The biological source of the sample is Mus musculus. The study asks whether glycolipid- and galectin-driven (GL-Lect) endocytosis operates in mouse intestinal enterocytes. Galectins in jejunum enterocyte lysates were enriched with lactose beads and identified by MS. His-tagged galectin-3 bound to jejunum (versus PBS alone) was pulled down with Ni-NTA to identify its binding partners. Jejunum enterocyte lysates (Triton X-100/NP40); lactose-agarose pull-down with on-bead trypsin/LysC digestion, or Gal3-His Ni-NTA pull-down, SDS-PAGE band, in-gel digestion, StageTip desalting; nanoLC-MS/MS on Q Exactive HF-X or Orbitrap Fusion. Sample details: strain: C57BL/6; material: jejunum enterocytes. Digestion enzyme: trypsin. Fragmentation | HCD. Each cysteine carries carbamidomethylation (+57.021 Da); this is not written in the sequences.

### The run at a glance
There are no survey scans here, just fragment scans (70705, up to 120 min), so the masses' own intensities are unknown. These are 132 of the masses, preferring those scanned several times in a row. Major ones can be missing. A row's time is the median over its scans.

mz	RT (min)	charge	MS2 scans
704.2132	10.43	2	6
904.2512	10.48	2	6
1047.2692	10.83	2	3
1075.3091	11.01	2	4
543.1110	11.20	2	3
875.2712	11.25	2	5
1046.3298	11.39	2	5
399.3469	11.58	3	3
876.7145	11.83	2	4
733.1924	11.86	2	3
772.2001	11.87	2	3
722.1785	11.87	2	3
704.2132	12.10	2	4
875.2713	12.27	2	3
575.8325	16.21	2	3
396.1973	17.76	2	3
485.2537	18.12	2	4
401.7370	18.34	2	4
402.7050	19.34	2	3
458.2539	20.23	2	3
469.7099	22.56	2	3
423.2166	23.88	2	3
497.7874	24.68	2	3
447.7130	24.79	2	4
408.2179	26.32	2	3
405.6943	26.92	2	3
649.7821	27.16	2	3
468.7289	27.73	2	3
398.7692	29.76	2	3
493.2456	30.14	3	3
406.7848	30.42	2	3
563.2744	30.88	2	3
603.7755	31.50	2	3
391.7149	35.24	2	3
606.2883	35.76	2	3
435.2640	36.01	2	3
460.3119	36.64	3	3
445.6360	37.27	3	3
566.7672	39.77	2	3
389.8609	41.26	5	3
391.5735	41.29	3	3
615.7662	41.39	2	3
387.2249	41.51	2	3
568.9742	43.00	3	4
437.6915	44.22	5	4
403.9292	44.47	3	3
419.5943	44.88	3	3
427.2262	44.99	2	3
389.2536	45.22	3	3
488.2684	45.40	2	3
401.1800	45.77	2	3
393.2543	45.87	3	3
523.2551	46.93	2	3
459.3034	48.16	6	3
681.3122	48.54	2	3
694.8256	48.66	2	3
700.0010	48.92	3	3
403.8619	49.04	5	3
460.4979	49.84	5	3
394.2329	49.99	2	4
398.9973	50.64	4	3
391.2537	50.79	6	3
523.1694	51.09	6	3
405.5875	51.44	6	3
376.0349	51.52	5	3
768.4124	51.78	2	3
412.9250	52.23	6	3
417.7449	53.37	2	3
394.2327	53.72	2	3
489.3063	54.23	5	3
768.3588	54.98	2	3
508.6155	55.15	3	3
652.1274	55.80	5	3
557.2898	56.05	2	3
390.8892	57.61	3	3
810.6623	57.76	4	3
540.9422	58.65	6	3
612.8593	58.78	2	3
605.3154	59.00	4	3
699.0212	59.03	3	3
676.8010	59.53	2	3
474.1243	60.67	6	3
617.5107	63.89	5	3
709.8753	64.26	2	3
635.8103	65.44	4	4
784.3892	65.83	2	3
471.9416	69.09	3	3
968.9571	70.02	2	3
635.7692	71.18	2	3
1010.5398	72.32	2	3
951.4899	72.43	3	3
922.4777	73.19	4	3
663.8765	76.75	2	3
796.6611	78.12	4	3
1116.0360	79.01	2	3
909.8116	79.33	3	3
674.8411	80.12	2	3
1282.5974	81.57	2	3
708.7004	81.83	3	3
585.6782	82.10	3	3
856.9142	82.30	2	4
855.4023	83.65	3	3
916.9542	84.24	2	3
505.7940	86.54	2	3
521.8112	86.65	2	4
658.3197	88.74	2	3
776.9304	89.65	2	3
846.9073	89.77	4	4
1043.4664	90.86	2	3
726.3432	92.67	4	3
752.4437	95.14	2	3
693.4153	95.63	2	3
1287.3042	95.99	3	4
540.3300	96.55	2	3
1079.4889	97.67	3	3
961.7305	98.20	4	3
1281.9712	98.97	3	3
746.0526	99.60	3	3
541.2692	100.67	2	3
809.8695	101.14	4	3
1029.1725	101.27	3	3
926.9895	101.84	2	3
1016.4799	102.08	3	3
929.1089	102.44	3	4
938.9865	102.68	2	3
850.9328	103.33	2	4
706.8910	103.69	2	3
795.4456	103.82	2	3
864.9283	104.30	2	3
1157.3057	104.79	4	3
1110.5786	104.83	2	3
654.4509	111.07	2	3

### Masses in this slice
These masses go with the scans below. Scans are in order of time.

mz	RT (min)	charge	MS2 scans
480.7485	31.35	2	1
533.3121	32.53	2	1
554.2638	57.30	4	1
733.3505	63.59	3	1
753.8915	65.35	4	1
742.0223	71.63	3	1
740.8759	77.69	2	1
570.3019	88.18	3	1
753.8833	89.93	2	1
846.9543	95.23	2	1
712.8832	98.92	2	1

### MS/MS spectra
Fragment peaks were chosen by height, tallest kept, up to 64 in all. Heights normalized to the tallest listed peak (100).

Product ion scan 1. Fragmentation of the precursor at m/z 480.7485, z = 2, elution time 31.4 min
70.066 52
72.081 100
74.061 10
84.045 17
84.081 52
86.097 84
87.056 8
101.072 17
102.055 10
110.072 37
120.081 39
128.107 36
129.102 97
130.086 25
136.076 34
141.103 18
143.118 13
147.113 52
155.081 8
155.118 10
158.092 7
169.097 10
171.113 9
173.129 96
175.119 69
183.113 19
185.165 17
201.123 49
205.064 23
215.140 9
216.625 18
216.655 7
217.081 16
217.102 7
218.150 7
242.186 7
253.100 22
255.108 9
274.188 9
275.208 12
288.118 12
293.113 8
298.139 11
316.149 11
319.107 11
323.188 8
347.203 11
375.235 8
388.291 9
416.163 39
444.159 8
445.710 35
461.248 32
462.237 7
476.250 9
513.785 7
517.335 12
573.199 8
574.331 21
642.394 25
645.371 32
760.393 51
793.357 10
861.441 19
Possible identities:
1. M(+15.99)GNPALSVR, good
Peak labels:
70.066 52 imm(P)
72.081 100 imm(V)
74.061 10 unknown
84.045 17 unknown
84.081 52 unknown
86.097 84 imm(L/I)
87.056 8 imm(N)
101.072 17 unknown
102.055 10 unknown
110.072 37 unknown
120.081 39 unknown
128.107 36 unknown
129.102 97 unknown
130.086 25 unknown
136.076 34 unknown
141.103 18 unknown
143.118 13 unknown
147.113 52 unknown
155.081 8 unknown
155.118 10 unknown
158.092 7 y1-17
169.097 10 unknown
171.113 9 unknown
173.129 96 unknown
175.119 69 y1
183.113 19 unknown
185.165 17 unknown
201.123 49 unknown
205.064 23 b2
215.140 9 unknown
216.625 18 unknown
216.655 7 unknown
217.081 16 unknown
217.102 7 unknown
218.150 7 unknown
242.186 7 unknown
253.100 22 unknown
255.108 9 b3-64
274.188 9 y2
275.208 12 unknown
288.118 12 unknown
293.113 8 unknown
298.139 11 unknown
316.149 11 unknown
319.107 11 b3
323.188 8 unknown
347.203 11 unknown
375.235 8 unknown
388.291 9 unknown
416.163 39 b4
444.159 8 unknown
445.710 35 unknown
461.248 32 unknown
462.237 7 unknown
476.250 9 unknown
513.785 7 unknown
517.335 12 unknown
573.199 8 unknown
574.331 21 unknown
642.394 25 y6
645.371 32 unknown
760.393 51 unknown
793.357 10 unknown
861.441 19 unknown
Likely co-fragmented peptide: VTDALNATR (2+), giving 201.123 b2, 316.149 b3, 347.203 y3, 461.248 y4, 574.331 y5, 645.371 y6, 760.393 y7, 861.441 y8

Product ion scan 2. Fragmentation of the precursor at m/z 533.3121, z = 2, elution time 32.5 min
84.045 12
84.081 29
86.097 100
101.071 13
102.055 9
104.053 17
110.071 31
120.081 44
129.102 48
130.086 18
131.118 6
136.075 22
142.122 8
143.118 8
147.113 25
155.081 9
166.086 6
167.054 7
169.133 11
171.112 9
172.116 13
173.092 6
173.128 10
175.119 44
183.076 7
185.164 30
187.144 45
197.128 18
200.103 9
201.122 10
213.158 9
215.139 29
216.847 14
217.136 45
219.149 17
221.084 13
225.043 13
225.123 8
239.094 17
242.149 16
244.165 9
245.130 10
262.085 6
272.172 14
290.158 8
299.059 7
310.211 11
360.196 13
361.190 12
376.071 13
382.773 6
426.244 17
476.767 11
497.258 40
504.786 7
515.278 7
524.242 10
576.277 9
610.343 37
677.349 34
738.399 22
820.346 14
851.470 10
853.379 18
Possible identities:
1. LTLQIHNAR, firm
Peak labels:
84.045 12 imm(Q-17)
84.081 29 unknown
86.097 100 imm(L/I)
101.071 13 imm(Q)
102.055 9 unknown
104.053 17 unknown
110.071 31 imm(H)
120.081 44 unknown
129.102 48 unknown
130.086 18 unknown
131.118 6 unknown
136.075 22 unknown
142.122 8 unknown
143.118 8 unknown
147.113 25 unknown
155.081 9 unknown
166.086 6 unknown
167.054 7 unknown
169.133 11 unknown
171.112 9 unknown
172.116 13 unknown
173.092 6 unknown
173.128 10 unknown
175.119 44 y1
183.076 7 unknown
185.164 30 unknown
187.144 45 a2
197.128 18 b2-18
200.103 9 unknown
201.122 10 unknown
213.158 9 unknown
215.139 29 b2
216.847 14 unknown
217.136 45 unknown
219.149 17 unknown
221.084 13 unknown
225.043 13 unknown
225.123 8 unknown
239.094 17 unknown
242.149 16 unknown
244.165 9 unknown
245.130 10 unknown
262.085 6 unknown
272.172 14 unknown
290.158 8 unknown
299.059 7 unknown
310.211 11 b3-18
360.196 13 y3
361.190 12 y6-17^2
376.071 13 unknown
382.773 6 unknown
426.244 17 y7^2
476.767 11 y8^2
497.258 40 y4
504.786 7 unknown
515.278 7 unknown
524.242 10 unknown
576.277 9 unknown
610.343 37 y5
677.349 34 unknown
738.399 22 y6
820.346 14 unknown
851.470 10 unknown
853.379 18 unknown

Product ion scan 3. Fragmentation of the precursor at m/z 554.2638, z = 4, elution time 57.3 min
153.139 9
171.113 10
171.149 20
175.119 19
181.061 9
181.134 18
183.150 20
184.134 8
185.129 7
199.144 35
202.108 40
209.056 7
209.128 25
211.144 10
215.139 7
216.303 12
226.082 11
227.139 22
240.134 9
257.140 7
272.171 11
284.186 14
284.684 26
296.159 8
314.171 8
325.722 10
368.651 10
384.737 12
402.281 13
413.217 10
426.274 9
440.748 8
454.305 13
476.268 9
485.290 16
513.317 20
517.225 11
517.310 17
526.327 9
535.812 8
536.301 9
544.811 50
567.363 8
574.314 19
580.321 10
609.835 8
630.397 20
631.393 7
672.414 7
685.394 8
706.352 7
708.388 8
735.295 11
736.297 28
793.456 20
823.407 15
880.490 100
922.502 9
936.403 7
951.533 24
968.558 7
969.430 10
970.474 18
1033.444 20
Possible identities:
1. ENPLVNYTHLPTAMM(+15.99)DHSK, speculative
2. ENPLVNYTHLPTAM(+15.99)MDHSK, speculative
Peak labels (first sequence):
153.139 9 unknown
171.113 10 unknown
171.149 20 unknown
175.119 19 unknown
181.061 9 unknown
181.134 18 unknown
183.150 20 unknown
184.134 8 unknown
185.129 7 unknown
199.144 35 unknown
202.108 40 unknown
209.056 7 unknown
209.128 25 unknown
211.144 10 unknown
215.139 7 unknown
216.303 12 unknown
226.082 11 b2-18
227.139 22 unknown
240.134 9 unknown
257.140 7 unknown
272.171 11 unknown
284.186 14 unknown
284.684 26 unknown
296.159 8 unknown
314.171 8 unknown
325.722 10 unknown
368.651 10 unknown
384.737 12 unknown
402.281 13 unknown
413.217 10 unknown
426.274 9 unknown
440.748 8 unknown
454.305 13 unknown
476.268 9 unknown
485.290 16 unknown
513.317 20 unknown
517.225 11 y9^2
517.310 17 unknown
526.327 9 unknown
535.812 8 unknown
536.301 9 unknown
544.811 50 unknown
567.363 8 unknown
574.314 19 unknown
580.321 10 unknown
609.835 8 unknown
630.397 20 unknown
631.393 7 unknown
672.414 7 unknown
685.394 8 unknown
706.352 7 unknown
708.388 8 unknown
735.295 11 unknown
736.297 28 unknown
793.456 20 unknown
823.407 15 unknown
880.490 100 unknown
922.502 9 unknown
936.403 7 y8
951.533 24 unknown
968.558 7 unknown
969.430 10 unknown
970.474 18 unknown
1033.444 20 y9

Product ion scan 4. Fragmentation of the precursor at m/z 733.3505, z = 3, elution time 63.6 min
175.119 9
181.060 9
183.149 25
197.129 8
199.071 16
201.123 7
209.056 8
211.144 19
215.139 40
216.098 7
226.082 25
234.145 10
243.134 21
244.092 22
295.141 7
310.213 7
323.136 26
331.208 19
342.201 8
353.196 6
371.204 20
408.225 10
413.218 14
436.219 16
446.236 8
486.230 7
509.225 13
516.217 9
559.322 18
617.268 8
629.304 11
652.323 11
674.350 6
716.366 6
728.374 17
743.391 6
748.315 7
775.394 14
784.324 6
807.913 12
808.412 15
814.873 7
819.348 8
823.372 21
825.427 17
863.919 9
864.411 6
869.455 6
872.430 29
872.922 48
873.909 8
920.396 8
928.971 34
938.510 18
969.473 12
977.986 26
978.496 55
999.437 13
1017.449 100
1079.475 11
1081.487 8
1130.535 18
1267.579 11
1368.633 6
Possible identities:
1. ENPLVNYTHLPTAMMDHSK, firm
Peak labels:
175.119 9 unknown
181.060 9 unknown
183.149 25 internal PL-28
197.129 8 unknown
199.071 16 unknown
201.123 7 unknown
209.056 8 unknown
211.144 19 internal PL
215.139 40 unknown
216.098 7 a2
226.082 25 b2-18
234.145 10 y2
243.134 21 unknown
244.092 22 b2
295.141 7 unknown
310.213 7 internal PLV
323.136 26 b3-18
331.208 19 unknown
342.201 8 unknown
353.196 6 y3-18
371.204 20 y3
408.225 10 unknown
413.218 14 unknown
436.219 16 b4-18
446.236 8 unknown
486.230 7 y4
509.225 13 y9^2
516.217 9 internal NYTH
559.322 18 unknown
617.268 8 y5
629.304 11 unknown
652.323 11 y17^3
674.350 6 unknown
716.366 6 unknown
728.374 17 unknown
743.391 6 unknown
748.315 7 y6
775.394 14 unknown
784.324 6 unknown
807.913 12 unknown
808.412 15 unknown
814.873 7 y14-17^2
819.348 8 y7
823.372 21 y14^2
825.427 17 unknown
863.919 9 y15-18^2
864.411 6 y15-17^2
869.455 6 unknown
872.430 29 unknown
872.922 48 y15^2
873.909 8 unknown
920.396 8 y8
928.971 34 unknown
938.510 18 unknown
969.473 12 y17-17^2
977.986 26 y17^2
978.496 55 y17^2+i
999.437 13 y9-18
1017.449 100 y9
1079.475 11 unknown
1081.487 8 unknown
1130.535 18 y10
1267.579 11 y11
1368.633 6 y12

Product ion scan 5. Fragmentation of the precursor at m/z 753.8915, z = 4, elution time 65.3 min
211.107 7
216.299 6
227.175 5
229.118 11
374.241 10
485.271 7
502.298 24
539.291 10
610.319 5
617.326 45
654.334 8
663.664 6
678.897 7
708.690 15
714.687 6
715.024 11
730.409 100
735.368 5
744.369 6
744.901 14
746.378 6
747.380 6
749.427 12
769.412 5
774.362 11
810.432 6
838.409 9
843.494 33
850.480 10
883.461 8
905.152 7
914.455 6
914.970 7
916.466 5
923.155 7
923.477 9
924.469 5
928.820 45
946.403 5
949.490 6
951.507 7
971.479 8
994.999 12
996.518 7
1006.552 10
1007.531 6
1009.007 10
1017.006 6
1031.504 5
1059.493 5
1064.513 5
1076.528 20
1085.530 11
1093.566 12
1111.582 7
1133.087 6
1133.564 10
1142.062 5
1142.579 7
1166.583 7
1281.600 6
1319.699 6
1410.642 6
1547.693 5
Possible identities:
1. EVATRPLTQDLLKHEDCYILDQGGLK, firm
Peak labels:
211.107 7 b2-18
216.299 6 unknown
227.175 5 internal LL
229.118 11 b2
374.241 10 y4
485.271 7 y5-17
502.298 24 y5
539.291 10 b5-18
610.319 5 unknown
617.326 45 y6
654.334 8 unknown
663.664 6 unknown
678.897 7 unknown
708.690 15 unknown
714.687 6 unknown
715.024 11 unknown
730.409 100 y7
735.368 5 unknown
744.369 6 unknown
744.901 14 unknown
746.378 6 unknown
747.380 6 unknown
749.427 12 b7-18
769.412 5 unknown
774.362 11 y13^2
810.432 6 unknown
838.409 9 y14^2
843.494 33 y8
850.480 10 b8-18
883.461 8 unknown
905.152 7 y23^3
914.455 6 unknown
914.970 7 b16-18^2
916.466 5 unknown
923.155 7 unknown
923.477 9 unknown
924.469 5 unknown
928.820 45 y24^3
946.403 5 unknown
949.490 6 unknown
951.507 7 y16^2
971.479 8 unknown
994.999 12 b17-18^2
996.518 7 unknown
1006.552 10 y9
1007.531 6 unknown
1009.007 10 y17^2
1017.006 6 unknown
1031.504 5 unknown
1059.493 5 unknown
1064.513 5 y18-17^2
1076.528 20 b18-18^2
1085.530 11 b18^2
1093.566 12 b10-18
1111.582 7 b10
1133.087 6 b19-18^2
1133.564 10 b19-17^2
1142.062 5 b19^2
1142.579 7 unknown
1166.583 7 y10
1281.600 6 y11
1319.699 6 unknown
1410.642 6 y12
1547.693 5 y13

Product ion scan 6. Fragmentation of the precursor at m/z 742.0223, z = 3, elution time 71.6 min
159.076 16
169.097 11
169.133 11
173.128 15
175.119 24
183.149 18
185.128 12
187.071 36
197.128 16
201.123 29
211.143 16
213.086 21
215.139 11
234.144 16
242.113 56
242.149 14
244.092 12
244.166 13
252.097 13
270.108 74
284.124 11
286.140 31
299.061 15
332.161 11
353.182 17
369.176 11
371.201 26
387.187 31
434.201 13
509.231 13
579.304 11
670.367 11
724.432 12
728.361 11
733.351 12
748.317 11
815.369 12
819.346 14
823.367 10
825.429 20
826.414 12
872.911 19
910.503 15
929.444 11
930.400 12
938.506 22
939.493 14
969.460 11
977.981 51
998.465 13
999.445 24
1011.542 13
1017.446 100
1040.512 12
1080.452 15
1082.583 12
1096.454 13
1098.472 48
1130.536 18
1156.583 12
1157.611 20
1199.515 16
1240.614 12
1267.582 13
Against scan 4, the neutral mass is about 26.02 Da heavier. Shared peaks include that scan's y7, y9, y9^2, y10, y11, y14^2, y15^2 and y17^2. Shifted by that mass: scan 4's b2 to 270.108.
Possible identities:
1. (+26.02)-ENPLVNYTHLPTAMMDHSK, good
Peak labels:
159.076 16 unknown
169.097 11 unknown
169.133 11 unknown
173.128 15 unknown
175.119 24 unknown
183.149 18 unknown
185.128 12 unknown
187.071 36 unknown
197.128 16 unknown
201.123 29 unknown
211.143 16 unknown
213.086 21 unknown
215.139 11 unknown
234.144 16 y2
242.113 56 a2
242.149 14 unknown
244.092 12 unknown
244.166 13 unknown
252.097 13 b2-18
270.108 74 b2
284.124 11 unknown
286.140 31 unknown
299.061 15 unknown
332.161 11 unknown
353.182 17 unknown
369.176 11 unknown
371.201 26 y3
387.187 31 unknown
434.201 13 unknown
509.231 13 y9^2
579.304 11 b5
670.367 11 unknown
724.432 12 unknown
728.361 11 unknown
733.351 12 unknown
748.317 11 y6
815.369 12 unknown
819.346 14 y7
823.367 10 y14^2
825.429 20 unknown
826.414 12 unknown
872.911 19 y15^2
910.503 15 unknown
929.444 11 y16^2
930.400 12 unknown
938.506 22 unknown
939.493 14 unknown
969.460 11 y17-17^2
977.981 51 y17^2
998.465 13 unknown
999.445 24 y9-18
1011.542 13 unknown
1017.446 100 y9
1040.512 12 unknown
1080.452 15 unknown
1082.583 12 unknown
1096.454 13 unknown
1098.472 48 unknown
1130.536 18 y10
1156.583 12 unknown
1157.611 20 unknown
1199.515 16 unknown
1240.614 12 unknown
1267.582 13 y11

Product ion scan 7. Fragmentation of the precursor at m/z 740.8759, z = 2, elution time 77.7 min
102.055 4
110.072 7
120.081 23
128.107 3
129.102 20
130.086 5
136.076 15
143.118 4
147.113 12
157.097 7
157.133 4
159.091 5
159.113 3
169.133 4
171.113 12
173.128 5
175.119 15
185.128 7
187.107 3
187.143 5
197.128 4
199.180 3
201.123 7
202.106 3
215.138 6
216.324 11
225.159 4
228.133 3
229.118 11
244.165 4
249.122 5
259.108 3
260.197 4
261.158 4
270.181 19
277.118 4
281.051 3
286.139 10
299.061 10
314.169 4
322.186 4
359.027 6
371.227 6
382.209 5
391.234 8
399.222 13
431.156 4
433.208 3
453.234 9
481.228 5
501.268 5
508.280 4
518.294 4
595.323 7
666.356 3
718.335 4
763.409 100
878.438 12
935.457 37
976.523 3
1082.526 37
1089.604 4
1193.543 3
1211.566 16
Possible identities:
1. LGVEFGDPASSVFR, firm
Peak labels:
102.055 4 imm(E)
110.072 7 unknown
120.081 23 imm(F)
128.107 3 unknown
129.102 20 internal GV-28
130.086 5 unknown
136.076 15 unknown
143.118 4 a2
147.113 12 unknown
157.097 7 internal GV
157.133 4 unknown
159.091 5 unknown
159.113 3 internal SV-28
169.133 4 unknown
171.113 12 b2
173.128 5 unknown
175.119 15 y1
185.128 7 unknown
187.107 3 internal SV
187.143 5 unknown
197.128 4 unknown
199.180 3 unknown
201.123 7 internal VE-28
202.106 3 unknown
215.138 6 unknown
216.324 11 unknown
225.159 4 unknown
228.133 3 unknown
229.118 11 internal VE
244.165 4 unknown
249.122 5 internal EF-28
259.108 3 internal EF-18
260.197 4 unknown
261.158 4 unknown
270.181 19 b3
277.118 4 internal EF
281.051 3 unknown
286.139 10 internal GVE
299.061 10 unknown
314.169 4 unknown
322.186 4 y2
359.027 6 unknown
371.227 6 a4
382.209 5 y7^2
391.234 8 unknown
399.222 13 b4
431.156 4 unknown
433.208 3 internal GVEF
453.234 9 unknown
481.228 5 unknown
501.268 5 unknown
508.280 4 unknown
518.294 4 unknown
595.323 7 y5
666.356 3 y6
718.335 4 b7
763.409 100 y7
878.438 12 y8
935.457 37 y9
976.523 3 unknown
1082.526 37 y10
1089.604 4 unknown
1193.543 3 unknown
1211.566 16 y11

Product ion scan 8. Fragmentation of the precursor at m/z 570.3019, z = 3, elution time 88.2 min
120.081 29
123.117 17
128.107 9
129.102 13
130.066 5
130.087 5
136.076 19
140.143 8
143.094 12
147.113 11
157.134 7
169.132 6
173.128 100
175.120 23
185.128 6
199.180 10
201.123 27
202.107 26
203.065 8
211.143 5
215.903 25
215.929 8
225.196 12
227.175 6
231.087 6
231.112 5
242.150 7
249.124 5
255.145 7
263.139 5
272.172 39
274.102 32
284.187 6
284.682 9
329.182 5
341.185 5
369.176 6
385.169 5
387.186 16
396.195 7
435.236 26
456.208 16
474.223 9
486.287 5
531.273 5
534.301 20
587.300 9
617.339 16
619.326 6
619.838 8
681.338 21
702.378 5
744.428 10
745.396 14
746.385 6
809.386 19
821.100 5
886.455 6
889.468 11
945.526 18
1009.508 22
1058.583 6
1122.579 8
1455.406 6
Possible identities:
1. SLSDALISLQM(+15.99)VYPR, firm
Peak labels:
120.081 29 unknown
123.117 17 unknown
128.107 9 unknown
129.102 13 unknown
130.066 5 unknown
130.087 5 unknown
136.076 19 imm(Y)
140.143 8 unknown
143.094 12 unknown
147.113 11 unknown
157.134 7 internal AL-28
169.132 6 unknown
173.128 100 a2
175.120 23 y1
185.128 6 internal AL
199.180 10 internal LI-28
201.123 27 b2
202.107 26 unknown
203.065 8 internal SD
211.143 5 unknown
215.903 25 unknown
215.929 8 unknown
225.196 12 unknown
227.175 6 internal LI
231.087 6 unknown
231.112 5 unknown
242.150 7 internal LQ
249.124 5 unknown
255.145 7 y2-17
263.139 5 internal VY
272.172 39 y2
274.102 32 internal SDA
284.187 6 unknown
284.682 9 unknown
329.182 5 internal SLQ
341.185 5 unknown
369.176 6 unknown
385.169 5 b4-18
387.186 16 internal LSDA
396.195 7 unknown
435.236 26 y3
456.208 16 b5-18
474.223 9 b5
486.287 5 unknown
531.273 5 unknown
534.301 20 y4
587.300 9 b6
617.339 16 y5-64
619.326 6 unknown
619.838 8 unknown
681.338 21 y5
702.378 5 y12-18^2
744.428 10 unknown
745.396 14 y6-64
746.385 6 y13-17^2
809.386 19 y6
821.100 5 unknown
886.455 6 unknown
889.468 11 unknown
945.526 18 unknown
1009.508 22 y8
1058.583 6 unknown
1122.579 8 y9
1455.406 6 unknown

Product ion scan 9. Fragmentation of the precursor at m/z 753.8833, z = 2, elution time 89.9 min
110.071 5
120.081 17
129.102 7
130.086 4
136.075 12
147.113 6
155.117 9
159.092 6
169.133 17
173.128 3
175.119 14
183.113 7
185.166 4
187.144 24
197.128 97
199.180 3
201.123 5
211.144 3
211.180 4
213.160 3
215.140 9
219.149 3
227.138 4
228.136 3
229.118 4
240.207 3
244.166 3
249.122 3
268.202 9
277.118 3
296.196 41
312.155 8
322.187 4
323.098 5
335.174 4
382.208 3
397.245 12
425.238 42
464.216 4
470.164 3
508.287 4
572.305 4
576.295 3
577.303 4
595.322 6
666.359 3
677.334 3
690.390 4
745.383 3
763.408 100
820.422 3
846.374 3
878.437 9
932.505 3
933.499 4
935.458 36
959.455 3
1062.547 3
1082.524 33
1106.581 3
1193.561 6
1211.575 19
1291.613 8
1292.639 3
Against scan 7, this peptide measures about 26.01 Da heavier. The peaks in common include scan 7's y5, y6, y7, y7^2, y8, y9, y10 and y11. Moved by the same mass: that scan's b2 to 197.128, b3 to 296.196, b4 to 425.238.
Possible identities:
1. (+26.02)-LGVEFGDPASSVFR, good
Peak labels:
110.071 5 unknown
120.081 17 imm(F)
129.102 7 unknown
130.086 4 unknown
136.075 12 unknown
147.113 6 unknown
155.117 9 unknown
159.092 6 unknown
169.133 17 a2
173.128 3 unknown
175.119 14 y1
183.113 7 unknown
185.166 4 unknown
187.144 24 unknown
197.128 97 b2
199.180 3 unknown
201.123 5 internal VE-28
211.144 3 unknown
211.180 4 unknown
213.160 3 unknown
215.140 9 unknown
219.149 3 unknown
227.138 4 unknown
228.136 3 unknown
229.118 4 internal VE
240.207 3 unknown
244.166 3 unknown
249.122 3 internal EF-28
268.202 9 a3
277.118 3 internal EF
296.196 41 b3
312.155 8 unknown
322.187 4 y2
323.098 5 unknown
335.174 4 unknown
382.208 3 y7^2
397.245 12 a4
425.238 42 b4
464.216 4 unknown
470.164 3 unknown
508.287 4 y4
572.305 4 b5
576.295 3 unknown
577.303 4 y5-18
595.322 6 y5
666.359 3 y6
677.334 3 unknown
690.390 4 unknown
745.383 3 unknown
763.408 100 y7
820.422 3 unknown
846.374 3 unknown
878.437 9 y8
932.505 3 unknown
933.499 4 unknown
935.458 36 y9
959.455 3 unknown
1062.547 3 unknown
1082.524 33 y10
1106.581 3 unknown
1193.561 6 y11-18
1211.575 19 y11
1291.613 8 unknown
1292.639 3 unknown

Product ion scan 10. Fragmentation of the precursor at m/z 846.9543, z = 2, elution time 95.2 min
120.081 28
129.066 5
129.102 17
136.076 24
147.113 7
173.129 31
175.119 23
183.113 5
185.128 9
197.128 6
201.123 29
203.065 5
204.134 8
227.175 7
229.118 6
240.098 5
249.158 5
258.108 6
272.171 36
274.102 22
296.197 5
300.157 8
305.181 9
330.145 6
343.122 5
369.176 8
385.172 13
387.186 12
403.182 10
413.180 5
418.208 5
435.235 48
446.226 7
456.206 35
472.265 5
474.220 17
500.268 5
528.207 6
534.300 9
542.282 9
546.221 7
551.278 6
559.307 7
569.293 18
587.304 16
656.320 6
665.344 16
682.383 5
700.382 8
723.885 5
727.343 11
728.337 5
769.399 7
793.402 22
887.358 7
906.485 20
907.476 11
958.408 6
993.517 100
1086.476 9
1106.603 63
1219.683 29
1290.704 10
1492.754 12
Relative to scan 8, the neutral mass is about 15.99 Da lighter. Recurring here: that scan's b2, b5, b6, y1, y2, y3 and y4. Shifted by that mass: that scan's y5 to 665.344, y6 to 793.402, y8 to 993.517, y9 to 1106.603.
Possible identities:
1. SLSDALISLQMVYPR, firm
Peak labels:
120.081 28 unknown
129.066 5 unknown
129.102 17 unknown
136.076 24 imm(Y)
147.113 7 unknown
173.129 31 a2
175.119 23 y1
183.113 5 b2-18
185.128 9 internal AL
197.128 6 unknown
201.123 29 b2
203.065 5 internal SD
204.134 8 unknown
227.175 7 internal LI
229.118 6 unknown
240.098 5 unknown
249.158 5 unknown
258.108 6 unknown
272.171 36 y2
274.102 22 internal SDA
296.197 5 unknown
300.157 8 internal DAL
305.181 9 unknown
330.145 6 unknown
343.122 5 unknown
369.176 8 unknown
385.172 13 b4-18
387.186 12 internal LSDA
403.182 10 b4
413.180 5 unknown
418.208 5 y3-17
435.235 48 y3
446.226 7 a5
456.206 35 b5-18
472.265 5 unknown
474.220 17 b5
500.268 5 unknown
528.207 6 unknown
534.300 9 y4
542.282 9 unknown
546.221 7 unknown
551.278 6 unknown
559.307 7 a6
569.293 18 b6-18
587.304 16 b6
656.320 6 unknown
665.344 16 y5
682.383 5 b7-18
700.382 8 b7
723.885 5 unknown
727.343 11 unknown
728.337 5 unknown
769.399 7 unknown
793.402 22 y6
887.358 7 unknown
906.485 20 y7
907.476 11 unknown
958.408 6 unknown
993.517 100 y8
1086.476 9 unknown
1106.603 63 y9
1219.683 29 y10
1290.704 10 unknown
1492.754 12 unknown

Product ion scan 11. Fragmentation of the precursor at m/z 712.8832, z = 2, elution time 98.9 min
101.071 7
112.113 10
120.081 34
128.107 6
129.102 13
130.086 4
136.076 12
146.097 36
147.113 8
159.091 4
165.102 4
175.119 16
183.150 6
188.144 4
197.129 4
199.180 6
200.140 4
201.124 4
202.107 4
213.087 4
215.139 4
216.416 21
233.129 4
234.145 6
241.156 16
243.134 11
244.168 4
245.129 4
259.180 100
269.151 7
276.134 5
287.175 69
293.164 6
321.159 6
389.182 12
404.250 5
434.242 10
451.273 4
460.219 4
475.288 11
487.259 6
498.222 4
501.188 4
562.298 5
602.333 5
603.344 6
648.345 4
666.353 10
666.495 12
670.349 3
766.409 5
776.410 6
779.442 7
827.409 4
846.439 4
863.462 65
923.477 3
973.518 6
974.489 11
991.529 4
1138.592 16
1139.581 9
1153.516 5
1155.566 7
Possible identities:
1. (+26.02)-LFFQPYQAGLSK, good
Peak labels:
101.071 7 imm(Q)
112.113 10 a1
120.081 34 imm(F)
128.107 6 unknown
129.102 13 y1-18
130.086 4 y1-17
136.076 12 imm(Y)
146.097 36 unknown
147.113 8 y1
159.091 4 unknown
165.102 4 unknown
175.119 16 unknown
183.150 6 unknown
188.144 4 unknown
197.129 4 unknown
199.180 6 unknown
200.140 4 unknown
201.124 4 internal LS
202.107 4 unknown
213.087 4 unknown
215.139 4 unknown
216.416 21 unknown
233.129 4 unknown
234.145 6 y2
241.156 16 unknown
243.134 11 unknown
244.168 4 unknown
245.129 4 unknown
259.180 100 a2
269.151 7 unknown
276.134 5 internal FQ
287.175 69 b2
293.164 6 unknown
321.159 6 unknown
389.182 12 internal QPY
404.250 5 y4
434.242 10 b3
451.273 4 unknown
460.219 4 internal PYQA
475.288 11 y5
487.259 6 y9-18^2
498.222 4 unknown
501.188 4 unknown
562.298 5 b4
602.333 5 unknown
603.344 6 y6
648.345 4 unknown
666.353 10 unknown
666.495 12 unknown
670.349 3 unknown
766.409 5 y7
776.410 6 unknown
779.442 7 unknown
827.409 4 unknown
846.439 4 y8-17
863.462 65 y8
923.477 3 unknown
973.518 6 y9-18
974.489 11 y9-17
991.529 4 y9
1138.592 16 y10
1139.581 9 unknown
1153.516 5 unknown
1155.566 7 unknown

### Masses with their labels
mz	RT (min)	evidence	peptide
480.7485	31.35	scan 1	M(+15.99)GNPALSVR
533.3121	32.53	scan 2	LTLQIHNAR
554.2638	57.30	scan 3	ENPLVNYTHLPTAMM(+15.99)DHSK (only a guess)
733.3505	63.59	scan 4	ENPLVNYTHLPTAMMDHSK
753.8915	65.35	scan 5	EVATRPLTQDLLKHEDCYILDQGGLK
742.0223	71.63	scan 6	(+26.02)-ENPLVNYTHLPTAMMDHSK
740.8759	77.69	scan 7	LGVEFGDPASSVFR
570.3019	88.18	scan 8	SLSDALISLQM(+15.99)VYPR
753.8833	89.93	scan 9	(+26.02)-LGVEFGDPASSVFR
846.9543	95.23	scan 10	SLSDALISLQMVYPR
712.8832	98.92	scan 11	(+26.02)-LFFQPYQAGLSK